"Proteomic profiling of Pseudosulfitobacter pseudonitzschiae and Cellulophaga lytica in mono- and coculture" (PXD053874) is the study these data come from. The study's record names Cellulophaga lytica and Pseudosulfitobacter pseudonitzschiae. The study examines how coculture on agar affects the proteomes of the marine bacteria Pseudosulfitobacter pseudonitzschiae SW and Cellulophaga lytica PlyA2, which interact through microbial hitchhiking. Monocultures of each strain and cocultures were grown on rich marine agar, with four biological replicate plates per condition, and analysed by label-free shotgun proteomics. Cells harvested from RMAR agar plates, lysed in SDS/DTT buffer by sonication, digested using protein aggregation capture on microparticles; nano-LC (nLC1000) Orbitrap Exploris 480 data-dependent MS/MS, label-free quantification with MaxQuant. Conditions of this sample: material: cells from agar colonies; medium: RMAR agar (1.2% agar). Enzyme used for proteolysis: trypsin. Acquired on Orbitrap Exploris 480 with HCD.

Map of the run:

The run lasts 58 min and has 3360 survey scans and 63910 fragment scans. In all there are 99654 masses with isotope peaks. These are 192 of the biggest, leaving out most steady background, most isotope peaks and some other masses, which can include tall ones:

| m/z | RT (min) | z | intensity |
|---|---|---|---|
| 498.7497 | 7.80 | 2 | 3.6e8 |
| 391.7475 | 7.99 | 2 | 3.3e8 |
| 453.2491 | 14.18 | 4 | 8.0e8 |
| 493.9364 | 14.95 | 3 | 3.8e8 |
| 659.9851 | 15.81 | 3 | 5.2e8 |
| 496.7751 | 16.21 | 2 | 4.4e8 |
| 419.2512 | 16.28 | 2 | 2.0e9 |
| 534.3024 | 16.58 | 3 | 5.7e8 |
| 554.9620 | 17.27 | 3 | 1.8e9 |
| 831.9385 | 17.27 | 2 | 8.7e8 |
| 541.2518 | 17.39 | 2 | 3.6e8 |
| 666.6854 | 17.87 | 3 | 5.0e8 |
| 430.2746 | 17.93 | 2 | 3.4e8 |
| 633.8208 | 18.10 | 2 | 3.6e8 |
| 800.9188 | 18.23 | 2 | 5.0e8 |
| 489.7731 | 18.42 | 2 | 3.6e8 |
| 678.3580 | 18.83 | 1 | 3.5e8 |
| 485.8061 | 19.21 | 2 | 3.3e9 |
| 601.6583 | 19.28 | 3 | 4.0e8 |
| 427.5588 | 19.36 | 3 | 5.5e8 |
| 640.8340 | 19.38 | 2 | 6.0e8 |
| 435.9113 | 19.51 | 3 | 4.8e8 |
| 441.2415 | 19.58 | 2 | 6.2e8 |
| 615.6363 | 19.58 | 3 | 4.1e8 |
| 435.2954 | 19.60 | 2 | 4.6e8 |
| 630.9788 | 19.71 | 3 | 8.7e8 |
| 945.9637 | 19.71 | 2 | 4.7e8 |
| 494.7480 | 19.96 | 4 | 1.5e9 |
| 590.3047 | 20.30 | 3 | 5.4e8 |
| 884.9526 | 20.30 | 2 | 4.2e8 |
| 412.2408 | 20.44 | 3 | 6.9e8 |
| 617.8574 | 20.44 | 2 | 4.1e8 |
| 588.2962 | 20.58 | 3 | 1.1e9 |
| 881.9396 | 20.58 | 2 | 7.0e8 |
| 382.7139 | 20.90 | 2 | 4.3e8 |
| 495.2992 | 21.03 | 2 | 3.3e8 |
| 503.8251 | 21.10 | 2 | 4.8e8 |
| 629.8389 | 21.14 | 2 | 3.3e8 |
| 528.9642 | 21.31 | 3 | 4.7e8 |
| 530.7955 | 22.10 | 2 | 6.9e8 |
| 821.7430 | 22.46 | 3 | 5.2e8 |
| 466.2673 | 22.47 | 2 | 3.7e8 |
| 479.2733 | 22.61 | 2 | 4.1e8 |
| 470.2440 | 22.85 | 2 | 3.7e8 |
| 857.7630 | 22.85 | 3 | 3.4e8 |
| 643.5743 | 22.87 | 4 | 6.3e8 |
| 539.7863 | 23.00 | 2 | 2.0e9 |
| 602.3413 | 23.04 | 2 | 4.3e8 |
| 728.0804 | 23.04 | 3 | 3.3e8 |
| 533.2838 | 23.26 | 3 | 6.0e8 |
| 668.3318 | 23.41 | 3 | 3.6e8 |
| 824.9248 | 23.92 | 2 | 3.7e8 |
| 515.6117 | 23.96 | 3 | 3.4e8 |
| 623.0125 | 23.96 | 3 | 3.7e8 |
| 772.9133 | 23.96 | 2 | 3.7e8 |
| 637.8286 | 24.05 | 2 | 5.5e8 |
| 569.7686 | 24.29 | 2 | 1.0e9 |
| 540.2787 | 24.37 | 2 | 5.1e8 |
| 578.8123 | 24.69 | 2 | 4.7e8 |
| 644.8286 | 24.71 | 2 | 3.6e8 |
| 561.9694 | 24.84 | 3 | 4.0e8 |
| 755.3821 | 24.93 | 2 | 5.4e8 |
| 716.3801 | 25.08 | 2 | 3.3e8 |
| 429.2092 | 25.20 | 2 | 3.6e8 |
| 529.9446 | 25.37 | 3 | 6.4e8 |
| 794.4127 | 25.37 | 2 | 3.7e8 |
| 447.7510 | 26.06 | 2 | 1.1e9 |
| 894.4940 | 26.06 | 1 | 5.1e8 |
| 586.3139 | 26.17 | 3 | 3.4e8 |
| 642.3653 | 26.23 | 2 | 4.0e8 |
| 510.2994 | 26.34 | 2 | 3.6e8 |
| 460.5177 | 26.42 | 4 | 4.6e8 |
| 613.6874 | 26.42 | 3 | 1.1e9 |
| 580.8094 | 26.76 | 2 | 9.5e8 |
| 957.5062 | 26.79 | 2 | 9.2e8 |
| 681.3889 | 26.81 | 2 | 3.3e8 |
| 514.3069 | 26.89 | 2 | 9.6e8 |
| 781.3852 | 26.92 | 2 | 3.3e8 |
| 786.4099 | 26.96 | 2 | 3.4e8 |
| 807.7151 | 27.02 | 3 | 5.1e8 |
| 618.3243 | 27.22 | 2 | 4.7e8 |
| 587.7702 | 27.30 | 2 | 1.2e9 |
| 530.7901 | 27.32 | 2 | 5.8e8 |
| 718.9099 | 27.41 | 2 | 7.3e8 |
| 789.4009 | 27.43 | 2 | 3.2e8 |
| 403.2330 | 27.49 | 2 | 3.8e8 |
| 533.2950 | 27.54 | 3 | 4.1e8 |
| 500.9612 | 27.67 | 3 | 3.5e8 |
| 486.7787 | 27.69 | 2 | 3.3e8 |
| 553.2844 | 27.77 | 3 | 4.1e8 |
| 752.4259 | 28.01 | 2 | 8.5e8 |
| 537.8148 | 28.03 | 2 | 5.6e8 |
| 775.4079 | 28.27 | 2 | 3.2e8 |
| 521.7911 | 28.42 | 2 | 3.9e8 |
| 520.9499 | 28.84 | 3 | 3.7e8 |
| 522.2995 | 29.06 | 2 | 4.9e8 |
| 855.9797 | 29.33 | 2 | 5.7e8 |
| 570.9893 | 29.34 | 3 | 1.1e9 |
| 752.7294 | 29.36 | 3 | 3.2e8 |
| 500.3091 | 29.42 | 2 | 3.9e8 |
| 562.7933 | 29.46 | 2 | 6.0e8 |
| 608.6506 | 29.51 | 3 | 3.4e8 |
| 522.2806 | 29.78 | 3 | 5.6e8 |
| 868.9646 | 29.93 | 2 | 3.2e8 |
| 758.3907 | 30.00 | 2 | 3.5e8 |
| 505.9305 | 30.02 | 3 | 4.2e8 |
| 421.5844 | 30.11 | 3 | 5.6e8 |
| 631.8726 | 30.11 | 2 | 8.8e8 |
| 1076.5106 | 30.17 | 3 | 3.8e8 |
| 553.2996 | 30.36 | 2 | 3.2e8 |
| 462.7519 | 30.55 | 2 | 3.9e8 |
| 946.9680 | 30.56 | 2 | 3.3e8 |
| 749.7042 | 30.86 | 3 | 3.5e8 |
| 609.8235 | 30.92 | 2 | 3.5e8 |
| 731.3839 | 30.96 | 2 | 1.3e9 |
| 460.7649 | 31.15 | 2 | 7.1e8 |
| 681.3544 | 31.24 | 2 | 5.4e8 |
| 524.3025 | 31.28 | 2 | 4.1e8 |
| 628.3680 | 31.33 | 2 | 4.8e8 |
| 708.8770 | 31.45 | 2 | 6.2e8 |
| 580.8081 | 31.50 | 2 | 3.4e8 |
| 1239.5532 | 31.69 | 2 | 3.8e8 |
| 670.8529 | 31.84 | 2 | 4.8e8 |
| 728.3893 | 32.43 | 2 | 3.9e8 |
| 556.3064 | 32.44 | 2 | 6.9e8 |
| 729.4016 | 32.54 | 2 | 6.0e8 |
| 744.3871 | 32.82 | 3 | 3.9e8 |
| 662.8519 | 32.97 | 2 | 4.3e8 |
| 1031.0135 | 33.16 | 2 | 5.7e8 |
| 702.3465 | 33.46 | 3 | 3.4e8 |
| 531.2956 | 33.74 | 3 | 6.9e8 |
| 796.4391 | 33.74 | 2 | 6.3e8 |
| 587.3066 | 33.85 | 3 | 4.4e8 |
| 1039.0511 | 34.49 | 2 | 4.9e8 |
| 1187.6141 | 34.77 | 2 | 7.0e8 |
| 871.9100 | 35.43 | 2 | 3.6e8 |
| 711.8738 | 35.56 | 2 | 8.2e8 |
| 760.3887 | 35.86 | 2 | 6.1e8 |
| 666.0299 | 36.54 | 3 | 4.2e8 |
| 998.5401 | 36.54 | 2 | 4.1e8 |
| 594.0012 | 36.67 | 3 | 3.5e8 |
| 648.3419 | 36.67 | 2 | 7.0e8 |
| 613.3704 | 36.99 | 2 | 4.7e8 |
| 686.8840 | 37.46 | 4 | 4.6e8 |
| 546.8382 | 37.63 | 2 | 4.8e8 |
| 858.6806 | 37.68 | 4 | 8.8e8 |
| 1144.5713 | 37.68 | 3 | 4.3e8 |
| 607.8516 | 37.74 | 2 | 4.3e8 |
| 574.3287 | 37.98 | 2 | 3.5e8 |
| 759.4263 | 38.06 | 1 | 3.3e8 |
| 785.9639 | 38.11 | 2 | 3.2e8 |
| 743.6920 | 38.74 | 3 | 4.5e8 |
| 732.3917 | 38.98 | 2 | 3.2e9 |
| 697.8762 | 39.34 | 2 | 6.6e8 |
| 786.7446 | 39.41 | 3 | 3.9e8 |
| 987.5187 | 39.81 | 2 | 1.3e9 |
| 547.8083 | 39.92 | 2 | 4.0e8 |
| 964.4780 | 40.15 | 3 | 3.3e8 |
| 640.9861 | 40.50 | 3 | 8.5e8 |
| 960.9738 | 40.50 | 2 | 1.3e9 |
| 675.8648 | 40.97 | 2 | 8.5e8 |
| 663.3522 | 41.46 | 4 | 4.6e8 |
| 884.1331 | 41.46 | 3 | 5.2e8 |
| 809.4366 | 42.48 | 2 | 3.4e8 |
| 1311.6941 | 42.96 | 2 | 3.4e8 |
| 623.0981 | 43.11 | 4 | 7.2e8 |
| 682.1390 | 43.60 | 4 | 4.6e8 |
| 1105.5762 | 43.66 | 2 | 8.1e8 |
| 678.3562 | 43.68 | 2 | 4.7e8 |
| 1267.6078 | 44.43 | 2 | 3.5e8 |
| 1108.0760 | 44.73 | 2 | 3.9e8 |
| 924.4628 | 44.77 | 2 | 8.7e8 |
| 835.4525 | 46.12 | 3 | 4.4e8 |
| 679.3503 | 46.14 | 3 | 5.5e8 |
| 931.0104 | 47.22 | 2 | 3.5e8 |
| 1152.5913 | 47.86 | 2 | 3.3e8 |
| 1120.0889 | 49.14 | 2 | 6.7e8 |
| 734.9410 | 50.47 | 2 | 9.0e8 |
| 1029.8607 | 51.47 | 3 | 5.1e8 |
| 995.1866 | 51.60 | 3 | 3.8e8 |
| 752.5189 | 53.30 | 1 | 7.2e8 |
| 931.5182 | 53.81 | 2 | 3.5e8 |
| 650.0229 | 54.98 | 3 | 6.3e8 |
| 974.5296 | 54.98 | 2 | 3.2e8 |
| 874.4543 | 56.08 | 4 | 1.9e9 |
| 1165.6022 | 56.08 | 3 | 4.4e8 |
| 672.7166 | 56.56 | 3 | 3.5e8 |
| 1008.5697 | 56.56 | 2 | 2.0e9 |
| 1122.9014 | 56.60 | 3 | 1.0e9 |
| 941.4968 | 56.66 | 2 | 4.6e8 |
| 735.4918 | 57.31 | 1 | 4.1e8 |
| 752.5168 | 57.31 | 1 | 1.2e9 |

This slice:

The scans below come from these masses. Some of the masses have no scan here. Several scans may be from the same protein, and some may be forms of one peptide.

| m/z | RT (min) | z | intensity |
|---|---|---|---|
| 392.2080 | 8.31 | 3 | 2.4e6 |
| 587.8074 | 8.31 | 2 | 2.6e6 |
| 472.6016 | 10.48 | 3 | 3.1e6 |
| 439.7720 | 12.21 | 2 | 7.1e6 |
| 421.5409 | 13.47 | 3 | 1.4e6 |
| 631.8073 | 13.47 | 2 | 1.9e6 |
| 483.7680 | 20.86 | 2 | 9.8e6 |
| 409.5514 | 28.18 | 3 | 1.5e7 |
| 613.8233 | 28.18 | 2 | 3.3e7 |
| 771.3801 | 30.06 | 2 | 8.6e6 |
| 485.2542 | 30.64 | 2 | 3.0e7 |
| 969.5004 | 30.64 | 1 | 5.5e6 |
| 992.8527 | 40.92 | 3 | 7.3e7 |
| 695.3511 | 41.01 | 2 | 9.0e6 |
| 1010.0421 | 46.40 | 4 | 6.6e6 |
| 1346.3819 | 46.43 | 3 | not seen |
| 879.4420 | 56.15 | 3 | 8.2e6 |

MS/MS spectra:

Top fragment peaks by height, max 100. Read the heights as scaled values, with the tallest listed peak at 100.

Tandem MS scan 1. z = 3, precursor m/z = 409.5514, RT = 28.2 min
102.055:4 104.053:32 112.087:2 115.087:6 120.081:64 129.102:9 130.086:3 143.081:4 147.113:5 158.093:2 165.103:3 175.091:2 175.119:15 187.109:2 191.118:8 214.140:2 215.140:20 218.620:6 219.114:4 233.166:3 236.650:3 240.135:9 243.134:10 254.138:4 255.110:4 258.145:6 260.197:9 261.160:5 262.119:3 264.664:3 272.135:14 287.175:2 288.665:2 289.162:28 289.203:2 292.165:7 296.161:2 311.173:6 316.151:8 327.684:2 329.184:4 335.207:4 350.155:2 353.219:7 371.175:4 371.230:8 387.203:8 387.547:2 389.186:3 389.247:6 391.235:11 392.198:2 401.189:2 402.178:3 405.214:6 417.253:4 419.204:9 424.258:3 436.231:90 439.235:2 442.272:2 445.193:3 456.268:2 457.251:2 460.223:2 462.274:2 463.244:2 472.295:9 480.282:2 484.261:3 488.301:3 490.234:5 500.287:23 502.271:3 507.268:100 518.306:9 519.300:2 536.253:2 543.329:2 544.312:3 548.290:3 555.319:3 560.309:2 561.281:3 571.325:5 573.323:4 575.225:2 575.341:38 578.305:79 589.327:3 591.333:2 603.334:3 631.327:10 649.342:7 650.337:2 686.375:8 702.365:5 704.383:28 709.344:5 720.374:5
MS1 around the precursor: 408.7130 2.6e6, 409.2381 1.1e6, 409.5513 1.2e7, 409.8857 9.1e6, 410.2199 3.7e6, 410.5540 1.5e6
Fragment annotation: 175.119 is y1 +R, 289.162 is y2 +N, 436.231 is y3 +F, 218.620 is y3²⁺, 507.268 is y4 +A, 254.138 is y4²⁺, 578.305 is y5 +A, 709.344 is y6 +M, 258.145 is b2 +EK, 371.230 is b3 +I, 649.342 is b5 +FM, 720.374 is b6 +A, 158.093 is y1-NH3, 272.135 is y2-NH3, 419.204 is y3-NH3, 561.281 is y5-NH3, 240.135 is b2-H2O, 353.219 is b3-H2O, 500.287 is b4-H2O, 631.327 is b5-H2O, 702.365 is b6-H2O, 387.203 is b7-H2O²⁺, 102.055 is a1, 115.087 is internal AA-CO, 143.081 is internal AA, 191.118 is internal AF-CO, 219.114 is internal AF, 233.166 is internal IF-CO, 261.160 is internal IF, 262.119 is internal FN, 350.155 is internal FMA, 392.198 is internal IFM, 104.053 is Imm-M, 112.087 is Imm-R-NH3, 120.081 is Imm-F
Proposed peptides:
1) EKIFMAAFNR (99%)
Source protein: Dipeptidyl carboxypeptidase (Celly_2846, F0RBL3)

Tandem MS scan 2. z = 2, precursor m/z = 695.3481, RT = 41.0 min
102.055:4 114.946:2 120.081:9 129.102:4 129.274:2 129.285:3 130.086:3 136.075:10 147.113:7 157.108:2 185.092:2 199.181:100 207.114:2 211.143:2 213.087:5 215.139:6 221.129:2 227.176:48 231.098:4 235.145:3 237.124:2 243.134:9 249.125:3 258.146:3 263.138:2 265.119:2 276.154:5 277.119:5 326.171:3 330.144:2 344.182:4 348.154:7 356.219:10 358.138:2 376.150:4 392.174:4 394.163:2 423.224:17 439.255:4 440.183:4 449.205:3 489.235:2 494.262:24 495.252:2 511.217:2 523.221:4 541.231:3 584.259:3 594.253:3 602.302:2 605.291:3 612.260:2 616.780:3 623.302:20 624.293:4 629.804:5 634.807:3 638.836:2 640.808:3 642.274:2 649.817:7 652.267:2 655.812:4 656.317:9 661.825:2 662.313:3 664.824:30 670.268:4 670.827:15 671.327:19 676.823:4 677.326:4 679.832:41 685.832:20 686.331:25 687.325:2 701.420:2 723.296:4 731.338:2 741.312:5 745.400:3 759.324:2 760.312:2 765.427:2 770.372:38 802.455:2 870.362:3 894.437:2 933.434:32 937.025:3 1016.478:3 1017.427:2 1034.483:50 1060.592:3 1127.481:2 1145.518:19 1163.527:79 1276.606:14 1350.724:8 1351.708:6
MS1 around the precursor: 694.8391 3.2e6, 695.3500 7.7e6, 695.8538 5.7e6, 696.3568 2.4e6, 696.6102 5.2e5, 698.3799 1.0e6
Fragment annotation: 147.113 is y1 +K, 276.154 is y2 +E, 423.224 is y3 +F, 494.262 is y4 +A, 623.302 is y5 +E, 770.372 is y6 +F, 933.434 is y7 +Y, 1034.483 is y8 +T, 1163.527 is y9 +E, 1276.606 is y10 +L, 227.176 is b2 +LL, 356.219 is b3 +E, 129.102 is y1-H2O, 130.086 is y1-NH3, 258.146 is y2-H2O, 605.291 is y5-H2O, 1016.478 is y8-H2O, 1145.518 is y9-H2O, 629.804 is y10-H2O²⁺, 439.255 is b4-H2O, 199.181 is a2, 213.087 is internal ET-H2O, 215.139 is internal LE-CO, 231.098 is internal ET, 237.124 is internal TY-CO, 243.134 is internal LE, 249.125 is internal FE-CO, 265.119 is internal TY, 277.119 is internal FE, 326.171 is internal LET-H2O, 330.144 is internal FEA-H2O, 344.182 is internal LET, 348.154 is internal FEA, 376.150 is internal ETY-H2O, 394.163 is internal ETY, 440.183 is internal YFE, 511.217 is internal YFEA, 541.231 is internal ETYF, 102.055 is Imm-E, 120.081 is Imm-F, 136.075 is Imm-Y
Proposed peptides:
1) LLETYFEAFEK (90%)
Source protein: Dipeptidyl carboxypeptidase (Celly_2846, F0RBL3)

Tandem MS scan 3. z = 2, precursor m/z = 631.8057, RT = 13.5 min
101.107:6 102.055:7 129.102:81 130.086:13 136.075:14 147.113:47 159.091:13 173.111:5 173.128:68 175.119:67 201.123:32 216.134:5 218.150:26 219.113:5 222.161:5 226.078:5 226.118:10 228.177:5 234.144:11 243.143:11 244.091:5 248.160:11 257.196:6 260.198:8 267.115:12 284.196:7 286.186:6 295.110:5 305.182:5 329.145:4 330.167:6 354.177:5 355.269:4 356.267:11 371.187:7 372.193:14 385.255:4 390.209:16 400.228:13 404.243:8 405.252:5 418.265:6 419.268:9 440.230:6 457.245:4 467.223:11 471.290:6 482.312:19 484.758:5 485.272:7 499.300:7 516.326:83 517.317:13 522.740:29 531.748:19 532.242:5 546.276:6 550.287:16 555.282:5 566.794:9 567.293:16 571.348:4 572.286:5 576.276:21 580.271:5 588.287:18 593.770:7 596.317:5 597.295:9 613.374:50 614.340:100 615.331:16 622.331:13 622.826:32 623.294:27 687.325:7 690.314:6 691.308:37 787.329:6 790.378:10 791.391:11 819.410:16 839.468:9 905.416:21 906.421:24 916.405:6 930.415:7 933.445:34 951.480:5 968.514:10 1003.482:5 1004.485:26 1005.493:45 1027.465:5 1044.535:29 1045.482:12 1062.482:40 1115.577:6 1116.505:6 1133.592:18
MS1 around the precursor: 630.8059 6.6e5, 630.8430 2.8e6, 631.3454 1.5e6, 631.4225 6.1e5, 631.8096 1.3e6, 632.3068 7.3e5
Fragment annotation: 147.113 is y1 +K, 390.209 is y3 +GW, 576.276 is y5 +GE, 691.308 is y6 +D, 819.410 is y7 +K, 933.445 is y8 +N, 467.223 is y8²⁺, 1062.482 is y9 +E, 531.748 is y9²⁺, 588.287 is y10²⁺ +L, 201.123 is b2 +SL, 330.167 is b3 +E, 687.325 is b6 +NKD, 930.415 is b9 +GEG, 1116.505 is b10 +W, 129.102 is y1-H2O, 130.086 is y1-NH3, 916.405 is y8-NH3, 522.740 is y9-H2O²⁺, 555.282 is b5-NH3, 173.128 is a2, 623.294 is p-NH3²⁺, 244.091 is internal GEG, 485.272 is internal LENK, 101.107 is Imm-K, 102.055 is Imm-E, 159.091 is Imm-W
Proposed peptides:
1) SLENKDGEGWK (99%)
Source protein: Dipeptidyl carboxypeptidase (Celly_2846, F0RBL3)
Probable second peptide in the scan: YMEDNKPPIR [z=2] - 175.119 is y1, 295.110 is b2, 385.255 is y3, 482.312 is y4, 839.468 is y7, 968.514 is y8

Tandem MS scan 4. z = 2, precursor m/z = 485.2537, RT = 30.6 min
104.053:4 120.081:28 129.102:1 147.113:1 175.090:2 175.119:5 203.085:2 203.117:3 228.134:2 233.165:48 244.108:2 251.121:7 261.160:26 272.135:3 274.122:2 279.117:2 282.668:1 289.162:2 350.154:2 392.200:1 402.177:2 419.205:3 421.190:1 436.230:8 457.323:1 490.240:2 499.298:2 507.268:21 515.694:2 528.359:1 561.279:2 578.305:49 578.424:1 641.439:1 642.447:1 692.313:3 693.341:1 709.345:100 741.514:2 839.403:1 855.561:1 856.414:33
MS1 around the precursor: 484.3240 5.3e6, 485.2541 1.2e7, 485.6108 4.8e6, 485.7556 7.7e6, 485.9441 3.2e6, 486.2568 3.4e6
Compared with scan 1, this peptide measures about 257.14 Da lighter. Recurring here: scan 1's y1, y2, y3, y4, y5 and y6. Moved by the same mass: scan 1's b5 to 392.200 (b3 here).
Fragment annotation: 175.119 is y1 +R, 289.162 is y2 +N, 436.230 is y3 +F, 507.268 is y4 +A, 578.305 is y5 +A, 709.345 is y6 +M, 856.414 is y7 +F, 261.160 is b2 +IF, 392.200 is b3 +M, 272.135 is y2-NH3, 419.205 is y3-NH3, 490.240 is y4-NH3, 561.279 is y5-NH3, 692.313 is y6-NH3, 233.165 is a2, 175.090 is internal MA-CO, 203.085 is internal MA, 251.121 is internal FM-CO, 274.122 is internal MAA, 279.117 is internal FM, 350.154 is internal FMA, 421.190 is internal FMAA, 104.053 is Imm-M, 120.081 is Imm-F
Proposed peptides:
1) IFMAAFNR (99%)
Source protein: Dipeptidyl carboxypeptidase (Celly_2846, F0RBL3)

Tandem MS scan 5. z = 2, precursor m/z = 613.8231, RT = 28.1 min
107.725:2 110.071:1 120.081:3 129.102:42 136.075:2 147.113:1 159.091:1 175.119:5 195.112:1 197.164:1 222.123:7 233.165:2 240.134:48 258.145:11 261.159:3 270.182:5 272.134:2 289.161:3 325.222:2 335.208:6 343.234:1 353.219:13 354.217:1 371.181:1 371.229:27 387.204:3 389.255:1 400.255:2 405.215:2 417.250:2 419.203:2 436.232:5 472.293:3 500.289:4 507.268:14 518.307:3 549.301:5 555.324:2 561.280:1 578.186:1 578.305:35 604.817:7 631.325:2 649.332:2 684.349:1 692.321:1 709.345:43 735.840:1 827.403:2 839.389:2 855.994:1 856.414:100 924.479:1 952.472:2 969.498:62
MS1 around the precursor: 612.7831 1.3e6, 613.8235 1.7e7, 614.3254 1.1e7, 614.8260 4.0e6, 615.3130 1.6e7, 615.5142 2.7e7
The same neutral mass as scan 1, at another charge and at about the same time. Recurring here: that scan's b3, b5, y1, y2, y3, y4, y5 and y6.
Fragment annotation: 175.119 is y1 +R, 289.161 is y2 +N, 436.232 is y3 +F, 507.268 is y4 +A, 578.305 is y5 +A, 709.345 is y6 +M, 856.414 is y7 +F, 969.498 is y8 +I, 549.301 is y9²⁺ +K, 258.145 is b2 +EK, 371.229 is b3 +I, 649.332 is b5 +FM, 272.134 is y2-NH3, 419.203 is y3-NH3, 561.280 is y5-NH3, 692.321 is y6-NH3, 839.389 is y7-NH3, 952.472 is y8-NH3, 240.134 is b2-H2O, 353.219 is b3-H2O, 500.289 is b4-H2O, 631.325 is b5-H2O, 387.204 is b7-H2O²⁺, 343.234 is a3, 604.817 is p-H2O²⁺, 233.165 is internal IF-CO, 261.159 is internal IF, 389.255 is internal KIF, 120.081 is Imm-F
Proposed peptides:
1) EKIFMAAFNR (99%)
Source protein: Dipeptidyl carboxypeptidase (Celly_2846, F0RBL3)

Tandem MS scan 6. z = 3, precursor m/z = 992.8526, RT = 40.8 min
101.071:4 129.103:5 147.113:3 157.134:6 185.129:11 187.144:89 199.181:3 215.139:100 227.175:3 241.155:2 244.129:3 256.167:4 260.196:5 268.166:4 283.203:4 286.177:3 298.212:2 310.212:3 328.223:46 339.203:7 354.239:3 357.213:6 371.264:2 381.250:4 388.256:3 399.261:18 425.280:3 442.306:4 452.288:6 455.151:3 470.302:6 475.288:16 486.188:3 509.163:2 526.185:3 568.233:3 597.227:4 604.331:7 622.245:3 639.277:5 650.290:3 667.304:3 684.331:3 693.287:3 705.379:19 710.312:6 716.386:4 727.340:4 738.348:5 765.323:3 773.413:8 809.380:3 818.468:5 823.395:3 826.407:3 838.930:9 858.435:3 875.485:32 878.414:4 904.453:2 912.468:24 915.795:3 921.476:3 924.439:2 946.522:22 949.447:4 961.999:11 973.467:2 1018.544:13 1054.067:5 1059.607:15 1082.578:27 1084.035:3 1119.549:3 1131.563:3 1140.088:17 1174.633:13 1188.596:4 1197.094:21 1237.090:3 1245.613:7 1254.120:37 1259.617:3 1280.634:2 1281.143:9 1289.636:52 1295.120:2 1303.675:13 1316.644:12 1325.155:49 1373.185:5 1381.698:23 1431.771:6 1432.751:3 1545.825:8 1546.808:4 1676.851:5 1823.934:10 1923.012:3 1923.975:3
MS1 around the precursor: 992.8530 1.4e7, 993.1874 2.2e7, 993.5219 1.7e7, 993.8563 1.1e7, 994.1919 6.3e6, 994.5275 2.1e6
Fragment annotation: 147.113 is y1 +K, 260.196 is y2 +L, 388.256 is y3 +Q, 475.288 is y4 +S, 604.331 is y5 +E, 705.379 is y6 +T, 818.468 is y7 +L, 875.485 is y8 +G, 946.522 is y9 +A, 1059.607 is y10 +L, 1174.633 is y11 +D, 1303.675 is y12 +E, 1431.771 is y13 +K, 716.386 is y13²⁺, 1545.825 is y14 +N, 773.413 is y14²⁺, 1676.851 is y15 +M, 838.930 is y15²⁺, 1823.934 is y16 +F, 912.468 is y16²⁺, 1923.012 is y17 +V, 961.999 is y17²⁺, 1018.544 is y18²⁺ +L, 1054.067 is y19²⁺ +A, 1082.578 is y20²⁺ +G, 1140.088 is y21²⁺ +D, 1197.094 is y22²⁺ +N, 1254.120 is y23²⁺ +N, 1289.636 is y24²⁺ +A, 1325.155 is y25²⁺ +A, 1381.698 is y26²⁺ +L, 921.476 is y26³⁺, 215.139 is b2 +TL, 328.223 is b3 +L, 399.261 is b4 +A, 470.302 is b5 +A, 129.103 is y1-H2O, 1131.563 is y21-NH3²⁺, 1188.596 is y22-NH3²⁺, 1245.613 is y23-NH3²⁺, 1280.634 is y24-H2O²⁺, 1281.143 is y24-NH3²⁺, 1316.644 is y25-NH3²⁺, 1373.185 is y26-NH3²⁺, 310.212 is b3-H2O, 381.250 is b4-H2O, 452.288 is b5-H2O, 924.439 is b10-NH3, 187.144 is a2, 371.264 is a4, 442.306 is a5, 157.134 is internal LA-CO, 185.129 is internal LA, 199.181 is internal LL-CO, 227.175 is internal LL, 256.167 is internal LAA, 298.212 is internal LLA, 101.071 is Imm-Q
Proposed peptides:
1) TLLAANNDGALVFMNKEDLAGLTESQLK (99%)
Source protein: Dipeptidyl carboxypeptidase (Celly_2846, F0RBL3)

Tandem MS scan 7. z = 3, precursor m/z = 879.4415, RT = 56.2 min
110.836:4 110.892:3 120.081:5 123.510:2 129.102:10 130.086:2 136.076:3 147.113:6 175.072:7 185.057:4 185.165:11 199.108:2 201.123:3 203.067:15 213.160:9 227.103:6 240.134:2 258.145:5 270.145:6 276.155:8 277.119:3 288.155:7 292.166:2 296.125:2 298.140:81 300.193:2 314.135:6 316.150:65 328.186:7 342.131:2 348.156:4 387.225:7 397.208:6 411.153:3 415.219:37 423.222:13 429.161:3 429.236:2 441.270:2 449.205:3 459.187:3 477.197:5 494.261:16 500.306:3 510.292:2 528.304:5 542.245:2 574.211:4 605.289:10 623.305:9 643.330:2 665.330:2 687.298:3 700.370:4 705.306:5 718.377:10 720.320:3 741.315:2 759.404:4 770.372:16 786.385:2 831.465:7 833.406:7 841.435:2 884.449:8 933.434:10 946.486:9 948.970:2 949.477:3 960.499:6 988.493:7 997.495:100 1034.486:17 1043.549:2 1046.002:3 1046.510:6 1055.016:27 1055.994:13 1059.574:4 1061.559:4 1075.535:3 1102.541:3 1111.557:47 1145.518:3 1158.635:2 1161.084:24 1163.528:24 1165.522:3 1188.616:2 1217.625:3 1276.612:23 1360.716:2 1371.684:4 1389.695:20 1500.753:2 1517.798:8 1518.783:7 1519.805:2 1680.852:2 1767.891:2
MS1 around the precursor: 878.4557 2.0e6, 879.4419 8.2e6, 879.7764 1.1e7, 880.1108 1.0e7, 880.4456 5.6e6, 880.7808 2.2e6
Against scan 2, the neutral mass is about 1246.62 Da heavier. The peaks in common include that scan's y3, y4, y5, y6, y7, y8, y9 and y10.
Fragment annotation: 147.113 is y1 +K, 276.155 is y2 +E, 423.222 is y3 +F, 494.261 is y4 +A, 623.305 is y5 +E, 770.372 is y6 +F, 933.434 is y7 +Y, 1034.486 is y8 +T, 1163.528 is y9 +E, 1276.612 is y10 +L, 1389.695 is y11 +L, 1517.798 is y12 +K, 759.404 is y12²⁺, 1680.852 is y13 +Y, 1767.891 is y14 +S, 884.449 is y14²⁺, 948.970 is y15²⁺ +E, 997.495 is y16²⁺ +P, 1055.016 is y17²⁺ +D, 1111.557 is y18²⁺ +L, 1161.084 is y19²⁺ +V, 1217.625 is y20²⁺ +L, 203.067 is b2 +DS, 316.150 is b3 +L, 415.219 is b4 +V, 528.304 is b5 +L, 643.330 is b6 +D, 129.102 is y1-H2O, 130.086 is y1-NH3, 258.145 is y2-H2O, 605.289 is y5-H2O, 1145.518 is y9-H2O, 1371.684 is y11-H2O, 1500.753 is y12-NH3, 988.493 is y16-H2O²⁺, 1046.002 is y17-H2O²⁺, 1102.541 is y18-H2O²⁺, 185.057 is b2-H2O, 298.140 is b3-H2O, 397.208 is b4-H2O, 510.292 is b5-H2O, 175.072 is a2, 288.155 is a3, 387.225 is a4, 500.306 is a5, 185.165 is internal LV-CO, 199.108 is internal PE-CO, 201.123 is internal SL, 213.160 is internal LV, 227.103 is internal PE, 277.119 is internal FE, 292.166 is internal YK, 296.125 is internal PES-H2O, 300.193 is internal SLV, 314.135 is internal PES, 328.186 is internal VLD, 342.131 is internal DPE, 348.156 is internal FEA, 429.161 is internal DPES, 441.270 is internal LVLD, 477.197 is internal PESY, 718.377 is internal PESYKL, 120.081 is Imm-F, 136.076 is Imm-Y, 949.477 is y15²⁺+i, 1046.510 is y17-H2O²⁺+i
Proposed peptides:
1) DSLVLDPESYKLLETYFEAFEK (99%)
Source protein: Dipeptidyl carboxypeptidase (Celly_2846, F0RBL3)

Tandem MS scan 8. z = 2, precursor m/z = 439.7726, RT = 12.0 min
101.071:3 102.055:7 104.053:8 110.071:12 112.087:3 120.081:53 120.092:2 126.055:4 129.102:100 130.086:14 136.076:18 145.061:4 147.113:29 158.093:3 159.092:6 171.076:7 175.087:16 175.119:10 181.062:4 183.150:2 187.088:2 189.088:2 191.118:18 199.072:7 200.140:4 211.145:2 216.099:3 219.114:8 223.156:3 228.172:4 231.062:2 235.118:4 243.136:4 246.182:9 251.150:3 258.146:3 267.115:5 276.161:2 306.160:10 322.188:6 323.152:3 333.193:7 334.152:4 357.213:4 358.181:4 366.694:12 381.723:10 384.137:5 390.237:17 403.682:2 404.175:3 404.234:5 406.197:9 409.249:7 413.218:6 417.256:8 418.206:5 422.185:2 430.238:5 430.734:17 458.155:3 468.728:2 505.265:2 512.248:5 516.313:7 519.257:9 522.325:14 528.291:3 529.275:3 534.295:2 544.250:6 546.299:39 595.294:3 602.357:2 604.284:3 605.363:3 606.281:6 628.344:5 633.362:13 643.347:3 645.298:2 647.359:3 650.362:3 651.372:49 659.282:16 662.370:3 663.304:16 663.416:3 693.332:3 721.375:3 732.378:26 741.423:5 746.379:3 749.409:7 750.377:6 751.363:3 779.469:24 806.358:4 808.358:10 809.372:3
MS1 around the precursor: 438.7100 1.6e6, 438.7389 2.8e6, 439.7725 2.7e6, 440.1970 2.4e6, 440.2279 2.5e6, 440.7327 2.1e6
Fragment annotation: 147.113 is y1 +K, 246.182 is y2 +V, 409.249 is y3 +Y, 522.325 is y4 +L, 651.372 is y5 +E, 779.469 is y6 +K, 390.237 is y6²⁺, 228.172 is b2 +VK, 357.213 is b3 +E, 633.362 is b5 +LY, 129.102 is y1-H2O, 130.086 is y1-NH3, 381.723 is y6-NH3²⁺, 211.145 is b2-NH3, 605.363 is a5, 406.197 is internal ELY, 505.265 is internal ELYV, 534.295 is internal KELY, 102.055 is Imm-E, 136.076 is Imm-Y
Proposed peptides:
1) VKELYVK (99%)
Source protein: Dipeptidyl carboxypeptidase (Celly_2846, F0RBL3)

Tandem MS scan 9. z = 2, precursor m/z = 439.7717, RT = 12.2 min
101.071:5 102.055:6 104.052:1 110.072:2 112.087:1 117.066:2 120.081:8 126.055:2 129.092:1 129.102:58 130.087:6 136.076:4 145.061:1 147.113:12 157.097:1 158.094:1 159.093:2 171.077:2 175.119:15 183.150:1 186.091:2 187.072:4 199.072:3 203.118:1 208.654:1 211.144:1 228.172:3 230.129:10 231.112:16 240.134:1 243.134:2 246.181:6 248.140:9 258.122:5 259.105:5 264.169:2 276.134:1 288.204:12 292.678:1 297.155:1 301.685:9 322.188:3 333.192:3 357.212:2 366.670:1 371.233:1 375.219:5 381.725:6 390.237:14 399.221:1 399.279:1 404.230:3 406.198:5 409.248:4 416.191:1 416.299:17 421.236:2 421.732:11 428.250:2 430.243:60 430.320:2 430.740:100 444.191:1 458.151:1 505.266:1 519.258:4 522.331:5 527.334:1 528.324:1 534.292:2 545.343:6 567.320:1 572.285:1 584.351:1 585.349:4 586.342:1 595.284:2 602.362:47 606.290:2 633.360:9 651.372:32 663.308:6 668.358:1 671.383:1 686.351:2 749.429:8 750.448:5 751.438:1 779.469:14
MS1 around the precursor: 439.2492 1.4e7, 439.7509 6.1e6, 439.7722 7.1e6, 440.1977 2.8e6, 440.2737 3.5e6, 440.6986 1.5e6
Same precursor as scan 8 and at about the same time. Shared peaks include that scan's b5, y1, y2, y3, y4, y5, y6 and y6²⁺.
Fragment annotation: 147.113 is y1 +K, 246.181 is y2 +V, 409.248 is y3 +Y, 522.331 is y4 +L, 651.372 is y5 +E, 779.469 is y6 +K, 390.237 is y6²⁺, 228.172 is b2 +VK, 357.212 is b3 +E, 633.360 is b5 +LY, 129.102 is y1-H2O, 130.087 is y1-NH3, 381.725 is y6-NH3²⁺, 211.144 is b2-NH3, 102.055 is Imm-E, 136.076 is Imm-Y
Proposed peptides:
1) VKELYVK (99%)
Source protein: Dipeptidyl carboxypeptidase (Celly_2846, F0RBL3)
Probable second peptide in the scan: QFGEKLR [z=2] - 175.119 is y1, 276.134 is b2, 288.204 is y2, 416.299 is y3, 545.343 is y4, 602.362 is y5, 749.429 is y6

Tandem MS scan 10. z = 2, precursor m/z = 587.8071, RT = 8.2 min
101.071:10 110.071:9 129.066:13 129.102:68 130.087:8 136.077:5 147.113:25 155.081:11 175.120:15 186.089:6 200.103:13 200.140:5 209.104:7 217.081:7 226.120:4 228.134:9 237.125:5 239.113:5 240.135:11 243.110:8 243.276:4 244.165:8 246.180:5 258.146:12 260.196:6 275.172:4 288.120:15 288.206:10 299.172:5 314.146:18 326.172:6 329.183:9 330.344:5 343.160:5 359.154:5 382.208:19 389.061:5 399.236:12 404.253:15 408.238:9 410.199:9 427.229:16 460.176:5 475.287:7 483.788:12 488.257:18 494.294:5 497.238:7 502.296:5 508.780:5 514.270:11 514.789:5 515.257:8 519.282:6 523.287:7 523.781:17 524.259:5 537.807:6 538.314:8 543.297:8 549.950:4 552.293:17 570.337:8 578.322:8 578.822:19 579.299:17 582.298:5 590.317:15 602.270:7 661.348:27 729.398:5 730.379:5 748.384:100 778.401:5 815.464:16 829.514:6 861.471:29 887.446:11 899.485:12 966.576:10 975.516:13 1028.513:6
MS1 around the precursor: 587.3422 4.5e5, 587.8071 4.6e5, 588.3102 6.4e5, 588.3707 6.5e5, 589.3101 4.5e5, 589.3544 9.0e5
Fragment annotation: 147.113 is y1 +K, 404.253 is y3 +KE, 519.282 is y4 +D, 590.317 is y5 +A, 661.348 is y6 +A, 748.384 is y7 +S, 861.471 is y8 +L, 975.516 is y9 +N, 488.257 is y9²⁺, 523.781 is y10²⁺ +A, 552.293 is y11²⁺ +G, 129.066 is b2 +AG, 200.103 is b3 +A, 314.146 is b4 +N, 427.229 is b5 +L, 514.270 is b6 +S, 1028.513 is b11, 129.102 is y1-H2O, 130.087 is y1-NH3, 258.146 is y2-H2O, 730.379 is y7-H2O, 515.257 is y10-NH3²⁺, 410.199 is b5-NH3, 497.238 is b6-NH3, 101.071 is a2, 399.236 is a5, 579.299 is p-NH3²⁺, 186.089 is internal AN, 200.140 is internal NL-CO, 228.134 is internal NL, 243.110 is internal GAN, 299.172 is internal ANL
Proposed peptides:
1) AGANLSAADKEK (99%)
Source protein: Dipeptidyl carboxypeptidase (Celly_2846, F0RBL3)

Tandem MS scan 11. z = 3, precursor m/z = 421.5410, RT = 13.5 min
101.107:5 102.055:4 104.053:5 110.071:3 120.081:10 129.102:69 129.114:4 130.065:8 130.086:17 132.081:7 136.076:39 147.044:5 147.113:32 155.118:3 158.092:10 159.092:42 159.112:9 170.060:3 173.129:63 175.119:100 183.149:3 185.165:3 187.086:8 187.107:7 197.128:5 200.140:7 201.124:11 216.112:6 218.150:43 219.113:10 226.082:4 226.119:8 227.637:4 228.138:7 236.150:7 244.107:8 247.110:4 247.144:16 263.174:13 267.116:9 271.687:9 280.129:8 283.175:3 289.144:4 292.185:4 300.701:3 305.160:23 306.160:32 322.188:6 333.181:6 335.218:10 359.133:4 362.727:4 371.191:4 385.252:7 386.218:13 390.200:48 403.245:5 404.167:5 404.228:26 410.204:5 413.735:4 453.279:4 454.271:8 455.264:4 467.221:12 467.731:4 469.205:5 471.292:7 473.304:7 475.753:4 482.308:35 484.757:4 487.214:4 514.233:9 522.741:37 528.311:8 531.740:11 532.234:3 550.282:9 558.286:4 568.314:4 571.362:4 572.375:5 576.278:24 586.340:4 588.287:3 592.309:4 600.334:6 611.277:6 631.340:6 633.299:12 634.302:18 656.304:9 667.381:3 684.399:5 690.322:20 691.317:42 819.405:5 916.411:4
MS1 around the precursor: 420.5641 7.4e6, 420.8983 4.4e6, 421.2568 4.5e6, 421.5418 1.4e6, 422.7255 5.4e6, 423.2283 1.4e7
Same neutral mass as scan 3, in a different charge state and at about the same time. The peaks in common include that scan's b2, y1, y5, y6, y7, y8²⁺, y9²⁺ and y10²⁺.
Fragment annotation: 147.113 is y1 +K, 576.278 is y5, 691.317 is y6 +D, 819.405 is y7 +K, 410.204 is y7²⁺, 467.221 is y8²⁺ +N, 531.740 is y9²⁺ +E, 588.287 is y10²⁺ +L, 201.124 is b2 +SL, 129.102 is y1-H2O, 130.086 is y1-NH3, 280.129 is y5-NH3²⁺, 916.411 is y8-NH3, 522.741 is y9-H2O²⁺, 173.129 is a2, 487.214 is internal ENKD, 101.107 is Imm-K, 102.055 is Imm-E, 159.092 is Imm-W
Proposed peptides:
1) SLENKDGEGWK (99%)
Source protein: Dipeptidyl carboxypeptidase (Celly_2846, F0RBL3)
Probable second peptide in the scan: KKVDVGGWGDAK [z=3] - 218.150 is y2, 390.200 is y4, 471.292 is b4, 633.299 is y6, 690.322 is y7

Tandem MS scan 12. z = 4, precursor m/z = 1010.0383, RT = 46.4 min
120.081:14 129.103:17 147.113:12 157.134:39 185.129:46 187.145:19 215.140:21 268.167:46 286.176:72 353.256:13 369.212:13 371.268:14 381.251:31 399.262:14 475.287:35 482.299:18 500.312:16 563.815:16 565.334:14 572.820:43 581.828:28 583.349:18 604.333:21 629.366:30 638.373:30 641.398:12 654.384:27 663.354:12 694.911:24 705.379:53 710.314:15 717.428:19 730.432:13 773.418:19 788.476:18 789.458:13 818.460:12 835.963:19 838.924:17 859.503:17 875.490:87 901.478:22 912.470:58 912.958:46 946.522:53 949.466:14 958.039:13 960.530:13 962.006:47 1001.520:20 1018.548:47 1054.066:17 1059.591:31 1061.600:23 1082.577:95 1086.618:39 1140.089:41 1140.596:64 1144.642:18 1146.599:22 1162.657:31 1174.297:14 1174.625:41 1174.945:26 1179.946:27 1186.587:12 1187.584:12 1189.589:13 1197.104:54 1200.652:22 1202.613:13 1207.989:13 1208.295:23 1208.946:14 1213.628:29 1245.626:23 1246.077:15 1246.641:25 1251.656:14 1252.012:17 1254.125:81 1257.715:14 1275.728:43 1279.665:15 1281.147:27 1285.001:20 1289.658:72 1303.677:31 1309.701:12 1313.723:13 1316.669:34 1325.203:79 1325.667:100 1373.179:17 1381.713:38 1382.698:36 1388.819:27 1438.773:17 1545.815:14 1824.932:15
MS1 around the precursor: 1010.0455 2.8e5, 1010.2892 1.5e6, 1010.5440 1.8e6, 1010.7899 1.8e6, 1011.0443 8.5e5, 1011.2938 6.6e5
Against scan 6, the neutral mass is about 1060.59 Da heavier. The peaks in common include that scan's y18²⁺, y19²⁺, y20²⁺, y21²⁺, y22²⁺, y23²⁺, y24²⁺ and y26²⁺. Moved by the same mass: that scan's b2 to 1275.728 (b12 here), b3 to 1388.819 (b13 here).
Fragment annotation: 147.113 is y1 +K, 475.287 is y4 +SQL, 604.333 is y5 +E, 705.379 is y6 +T, 818.460 is y7 +L, 875.490 is y8 +G, 946.522 is y9 +A, 1059.591 is y10 +L, 1174.625 is y11 +D, 1303.677 is y12 +E, 1545.815 is y14 +NK, 773.418 is y14²⁺, 838.924 is y15²⁺ +M, 912.470 is y16²⁺ +F, 962.006 is y17²⁺ +V, 1018.548 is y18²⁺ +L, 1054.066 is y19²⁺ +A, 1082.577 is y20²⁺ +G, 1140.089 is y21²⁺ +D, 1197.104 is y22²⁺ +N, 1254.125 is y23²⁺ +N, 1289.658 is y24²⁺ +A, 1381.713 is y26²⁺ +LA, 1179.946 is y33³⁺, 1213.628 is y34³⁺ +T, 1285.001 is y36³⁺ +TL, 185.129 is b2 +LA, 286.176 is b3 +T, 399.262 is b4 +L, 500.312 is b5 +T, 1061.600 is b10, 1162.657 is b11 +T, 581.828 is b11²⁺, 1275.728 is b12 +L, 638.373 is b12²⁺, 1388.819 is b13 +L, 694.911 is b13²⁺, 730.432 is b14²⁺ +A, 1001.520 is b20²⁺, 1246.641 is b24²⁺, 129.103 is y1-H2O, 1245.626 is y23-NH3²⁺, 1281.147 is y24-NH3²⁺, 1316.669 is y25-NH3²⁺, 1373.179 is y26-NH3²⁺, 268.167 is b3-H2O, 381.251 is b4-H2O, 482.299 is b5-H2O, 583.349 is b6-H2O, 654.384 is b7-H2O, 1144.642 is b11-H2O, 572.820 is b11-H2O²⁺, 1257.715 is b12-H2O, 629.366 is b12-H2O²⁺, 157.134 is a2, 371.268 is a4, 187.145 is internal TL-CO, 215.140 is internal TL, 120.081 is Imm-F, 1140.596 is y21²⁺+i
Proposed peptides:
1) LATLTTAFNKTLLAANNDGALVFMNKEDLAGLTESQLK (99%)
Source protein: Dipeptidyl carboxypeptidase (Celly_2846, F0RBL3)

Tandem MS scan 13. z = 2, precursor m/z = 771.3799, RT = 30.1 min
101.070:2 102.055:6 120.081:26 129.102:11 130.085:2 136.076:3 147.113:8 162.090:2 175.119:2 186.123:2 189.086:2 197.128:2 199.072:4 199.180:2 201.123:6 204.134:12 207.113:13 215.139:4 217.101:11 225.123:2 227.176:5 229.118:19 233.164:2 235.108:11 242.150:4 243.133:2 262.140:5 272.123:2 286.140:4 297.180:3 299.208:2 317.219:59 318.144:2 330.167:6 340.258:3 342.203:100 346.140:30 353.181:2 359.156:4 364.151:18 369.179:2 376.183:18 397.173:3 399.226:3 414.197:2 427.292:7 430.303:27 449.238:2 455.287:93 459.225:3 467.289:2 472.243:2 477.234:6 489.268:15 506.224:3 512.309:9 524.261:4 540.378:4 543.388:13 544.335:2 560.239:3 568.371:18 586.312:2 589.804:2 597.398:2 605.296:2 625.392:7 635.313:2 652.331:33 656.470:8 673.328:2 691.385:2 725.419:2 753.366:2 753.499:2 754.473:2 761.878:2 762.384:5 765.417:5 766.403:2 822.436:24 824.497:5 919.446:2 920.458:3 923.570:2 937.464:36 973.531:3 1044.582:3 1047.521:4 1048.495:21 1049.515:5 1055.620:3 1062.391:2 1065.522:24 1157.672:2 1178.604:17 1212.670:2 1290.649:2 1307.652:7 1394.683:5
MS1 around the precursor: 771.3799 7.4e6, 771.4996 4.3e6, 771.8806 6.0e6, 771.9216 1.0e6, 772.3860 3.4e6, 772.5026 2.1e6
Fragment annotation: 147.113 is y1 +K, 262.140 is y2 +D, 376.183 is y3 +N, 489.268 is y4 +L, 652.331 is y5 +Y, 765.417 is y6 +I, 822.436 is y7 +G, 937.464 is y8 +D, 1065.522 is y9 +Q, 1178.604 is y10 +L, 589.804 is y10²⁺, 1307.652 is y11 +E, 1394.683 is y12 +S, 235.108 is b2 +FS, 364.151 is b3 +E, 477.234 is b4 +L, 605.296 is b5 +Q, 129.102 is y1-H2O, 130.085 is y1-NH3, 359.156 is y3-NH3, 472.243 is y4-NH3, 919.446 is y8-H2O, 1047.521 is y9-H2O, 1048.495 is y9-NH3, 524.261 is y9-H2O²⁺, 346.140 is b3-H2O, 459.225 is b4-H2O, 207.113 is a2, 449.238 is a4, 215.139 is internal EL-CO, 225.123 is internal EL-H2O, 242.150 is internal LQ, 243.133 is internal EL, 286.140 is internal DGI, 330.167 is internal SEL, 414.197 is internal LQDG, 506.224 is internal YLND, 101.070 is Imm-Q, 102.055 is Imm-E, 120.081 is Imm-F, 136.076 is Imm-Y
Proposed peptides:
1) FSELQDGIYLNDK (99%)
Source protein: Dipeptidyl carboxypeptidase (Celly_2846, F0RBL3)

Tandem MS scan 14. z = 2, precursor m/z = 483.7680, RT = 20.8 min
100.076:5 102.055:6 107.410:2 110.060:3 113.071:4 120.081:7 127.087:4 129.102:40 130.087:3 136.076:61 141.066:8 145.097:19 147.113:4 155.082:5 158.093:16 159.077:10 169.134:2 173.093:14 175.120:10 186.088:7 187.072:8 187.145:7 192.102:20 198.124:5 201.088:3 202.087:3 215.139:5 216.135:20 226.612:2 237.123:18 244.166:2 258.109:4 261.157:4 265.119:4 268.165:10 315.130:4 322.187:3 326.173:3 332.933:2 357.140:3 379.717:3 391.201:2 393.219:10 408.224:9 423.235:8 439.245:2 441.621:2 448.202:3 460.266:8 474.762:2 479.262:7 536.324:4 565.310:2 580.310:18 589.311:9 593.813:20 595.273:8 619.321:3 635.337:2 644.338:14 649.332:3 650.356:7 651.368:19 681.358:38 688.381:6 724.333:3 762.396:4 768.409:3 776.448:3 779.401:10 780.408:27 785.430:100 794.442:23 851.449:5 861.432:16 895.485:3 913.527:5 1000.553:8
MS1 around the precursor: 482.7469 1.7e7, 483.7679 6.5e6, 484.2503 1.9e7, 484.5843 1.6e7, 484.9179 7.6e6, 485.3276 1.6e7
Fragment annotation: 147.113 is y1 +K, 261.157 is y2 +N, 408.224 is y3 +F, 479.262 is y4 +A, 580.310 is y5 +T, 681.358 is y6 +T, 794.442 is y7 +L, 895.485 is y8 +T, 173.093 is b2 +AT, 129.102 is y1-H2O, 130.087 is y1-NH3, 391.201 is y3-NH3, 439.245 is y8-H2O²⁺, 155.082 is b2-H2O, 268.165 is b3-H2O, 145.097 is a2, 474.762 is p-H2O²⁺, 120.081 is Imm-F
Proposed peptides:
1) ATLTTAFNK (99%)
Source protein: Dipeptidyl carboxypeptidase (Celly_2846, F0RBL3)

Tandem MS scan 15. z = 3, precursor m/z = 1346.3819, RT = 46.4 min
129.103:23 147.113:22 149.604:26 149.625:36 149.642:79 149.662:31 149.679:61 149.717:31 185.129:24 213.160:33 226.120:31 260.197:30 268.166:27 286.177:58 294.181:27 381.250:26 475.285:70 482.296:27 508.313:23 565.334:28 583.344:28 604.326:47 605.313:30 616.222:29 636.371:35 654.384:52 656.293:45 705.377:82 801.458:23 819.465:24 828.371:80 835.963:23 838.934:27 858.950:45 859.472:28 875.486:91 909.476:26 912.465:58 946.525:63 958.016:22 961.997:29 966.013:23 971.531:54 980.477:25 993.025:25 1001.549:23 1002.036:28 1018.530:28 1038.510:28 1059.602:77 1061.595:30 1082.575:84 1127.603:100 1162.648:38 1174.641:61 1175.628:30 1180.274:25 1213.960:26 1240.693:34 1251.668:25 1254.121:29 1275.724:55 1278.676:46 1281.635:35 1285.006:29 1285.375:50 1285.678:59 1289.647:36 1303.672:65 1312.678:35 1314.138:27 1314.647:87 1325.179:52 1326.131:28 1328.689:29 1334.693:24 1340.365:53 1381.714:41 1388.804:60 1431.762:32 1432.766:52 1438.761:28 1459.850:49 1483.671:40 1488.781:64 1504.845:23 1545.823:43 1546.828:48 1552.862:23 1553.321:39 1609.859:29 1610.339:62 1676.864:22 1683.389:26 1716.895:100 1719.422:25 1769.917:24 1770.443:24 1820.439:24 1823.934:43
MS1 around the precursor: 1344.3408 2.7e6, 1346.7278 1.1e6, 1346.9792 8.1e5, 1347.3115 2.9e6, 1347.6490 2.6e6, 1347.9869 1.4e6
Same neutral mass as scan 12, at another charge and at about the same time. Recurring here: scan 12's y16²⁺, y17²⁺, y18²⁺, y20²⁺, y23²⁺, y24²⁺, y26²⁺ and y36³⁺.
Fragment annotation: 147.113 is y1 +K, 260.197 is y2 +L, 475.285 is y4 +SQ, 604.326 is y5 +E, 705.377 is y6 +T, 875.486 is y8 +GL, 946.525 is y9 +A, 1059.602 is y10 +L, 1174.641 is y11 +D, 1303.672 is y12 +E, 1431.762 is y13 +K, 1545.823 is y14 +N, 1676.864 is y15 +M, 838.934 is y15²⁺, 1823.934 is y16 +F, 912.465 is y16²⁺, 961.997 is y17²⁺ +V, 1018.530 is y18²⁺ +L, 1082.575 is y20²⁺ +GA, 1254.121 is y23²⁺ +NND, 1289.647 is y24²⁺ +A, 1325.179 is y25²⁺ +A, 1381.714 is y26²⁺ +L, 1488.781 is y28²⁺ +TL, 1609.859 is y30²⁺ +NK, 1683.389 is y31²⁺ +F, 1285.006 is y36³⁺, 185.129 is b2 +LA, 286.177 is b3 +T, 819.465 is b8, 1061.595 is b10 +NK, 1162.648 is b11 +T, 1275.724 is b12 +L, 1388.804 is b13 +L, 1459.850 is b14 +A, 966.013 is b19²⁺, 1001.549 is b20²⁺ +A, 1610.339 is b31²⁺, 129.103 is y1-H2O, 1285.678 is y12-H2O, 268.166 is b3-H2O, 381.250 is b4-H2O, 482.296 is b5-H2O, 583.344 is b6-H2O, 654.384 is b7-H2O, 801.458 is b8-H2O, 993.025 is b20-NH3²⁺, 1340.365 is p-H2O³⁺, 213.160 is internal LV, 1432.766 is y13+i, 1546.828 is y14+i
Proposed peptides:
1) LATLTTAFNKTLLAANNDGALVFMNKEDLAGLTESQLK (99%)
Source protein: Dipeptidyl carboxypeptidase (Celly_2846, F0RBL3)

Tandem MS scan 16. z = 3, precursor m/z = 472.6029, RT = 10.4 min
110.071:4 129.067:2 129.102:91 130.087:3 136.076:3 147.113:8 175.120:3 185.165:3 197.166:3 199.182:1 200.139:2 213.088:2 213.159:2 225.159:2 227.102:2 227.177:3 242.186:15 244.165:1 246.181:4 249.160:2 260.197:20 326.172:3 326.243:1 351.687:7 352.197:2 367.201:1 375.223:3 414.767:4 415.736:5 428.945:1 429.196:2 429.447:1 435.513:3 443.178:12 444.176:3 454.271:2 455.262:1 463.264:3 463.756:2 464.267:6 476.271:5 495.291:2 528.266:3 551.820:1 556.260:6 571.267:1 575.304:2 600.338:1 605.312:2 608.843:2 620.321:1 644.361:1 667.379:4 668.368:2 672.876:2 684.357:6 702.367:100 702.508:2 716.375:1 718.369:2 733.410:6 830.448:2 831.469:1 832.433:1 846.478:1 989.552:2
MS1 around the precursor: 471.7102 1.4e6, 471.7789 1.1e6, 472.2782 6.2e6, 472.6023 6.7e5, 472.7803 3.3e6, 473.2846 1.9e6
Compared with scan 10, this peptide measures about 241.19 Da heavier. The peaks in common include that scan's b2 and y1. Shifted by that mass, divided by the ion's charge: that scan's y7 to 989.552 (y9 here), y9²⁺ to 608.843 (y11²⁺ here), y10²⁺ to 644.361 (y12²⁺ here), y11²⁺ to 672.876 (y13²⁺ here).
Fragment annotation: 147.113 is y1 +K, 260.197 is y2 +L, 989.552 is y9, 495.291 is y9²⁺, 551.820 is y10²⁺ +L, 608.843 is y11²⁺ +N, 644.361 is y12²⁺ +A, 672.876 is y13²⁺ +G, 129.067 is b2 +AG, 129.102 is y1-H2O, 130.087 is y1-NH3, 600.338 is y11-NH3²⁺
Proposed peptides:
1) AGANLSAADKEKLK (90%)
Source protein: Dipeptidyl carboxypeptidase (Celly_2846, F0RBL3)
Probable second peptide in the scan: LKPETDLK [z=2] - 242.186 is b2, 375.223 is y3, 476.271 is y4, 605.312 is y5, 684.357 is b6, 702.367 is y6

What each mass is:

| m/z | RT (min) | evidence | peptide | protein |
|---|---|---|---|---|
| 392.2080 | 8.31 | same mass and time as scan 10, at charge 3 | AGANLSAADKEK | Dipeptidyl carboxypeptidase (F0RBL3) |
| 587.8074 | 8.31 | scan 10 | AGANLSAADKEK | Dipeptidyl carboxypeptidase (F0RBL3) |
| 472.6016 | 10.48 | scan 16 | AGANLSAADKEKLK | Dipeptidyl carboxypeptidase (F0RBL3) |
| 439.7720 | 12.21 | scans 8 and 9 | VKELYVK | Dipeptidyl carboxypeptidase (F0RBL3) |
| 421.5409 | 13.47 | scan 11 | SLENKDGEGWK | Dipeptidyl carboxypeptidase (F0RBL3) |
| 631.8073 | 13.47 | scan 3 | SLENKDGEGWK | Dipeptidyl carboxypeptidase (F0RBL3) |
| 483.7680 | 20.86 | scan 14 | ATLTTAFNK | Dipeptidyl carboxypeptidase (F0RBL3) |
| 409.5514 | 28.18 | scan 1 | EKIFMAAFNR | Dipeptidyl carboxypeptidase (F0RBL3) |
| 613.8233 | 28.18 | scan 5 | EKIFMAAFNR | Dipeptidyl carboxypeptidase (F0RBL3) |
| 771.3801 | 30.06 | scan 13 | FSELQDGIYLNDK | Dipeptidyl carboxypeptidase (F0RBL3) |
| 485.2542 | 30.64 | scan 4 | IFMAAFNR | Dipeptidyl carboxypeptidase (F0RBL3) |
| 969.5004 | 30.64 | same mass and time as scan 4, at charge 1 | IFMAAFNR | Dipeptidyl carboxypeptidase (F0RBL3) |
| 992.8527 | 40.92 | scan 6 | TLLAANNDGALVFMNKEDLAGLTESQLK | Dipeptidyl carboxypeptidase (F0RBL3) |
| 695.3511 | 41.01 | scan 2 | LLETYFEAFEK | Dipeptidyl carboxypeptidase (F0RBL3) |
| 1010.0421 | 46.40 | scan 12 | LATLTTAFNKTLLAANNDGALVFMNKEDLAGLTESQLK | Dipeptidyl carboxypeptidase (F0RBL3) |
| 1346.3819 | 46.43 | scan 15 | LATLTTAFNKTLLAANNDGALVFMNKEDLAGLTESQLK | Dipeptidyl carboxypeptidase (F0RBL3) |
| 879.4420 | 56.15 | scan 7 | DSLVLDPESYKLLETYFEAFEK | Dipeptidyl carboxypeptidase (F0RBL3) |

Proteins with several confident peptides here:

- Scans 1, 2, 3, 4, 5, 6, 7, 8, 9, 10, 11, 12, 13, 14, 15 and 16: 12 peptides of Dipeptidyl carboxypeptidase (Celly_2846, F0RBL3). These scans cover residues 131-143, 148-154, 156-191, 197-245 and 267-276 of its 707 residues.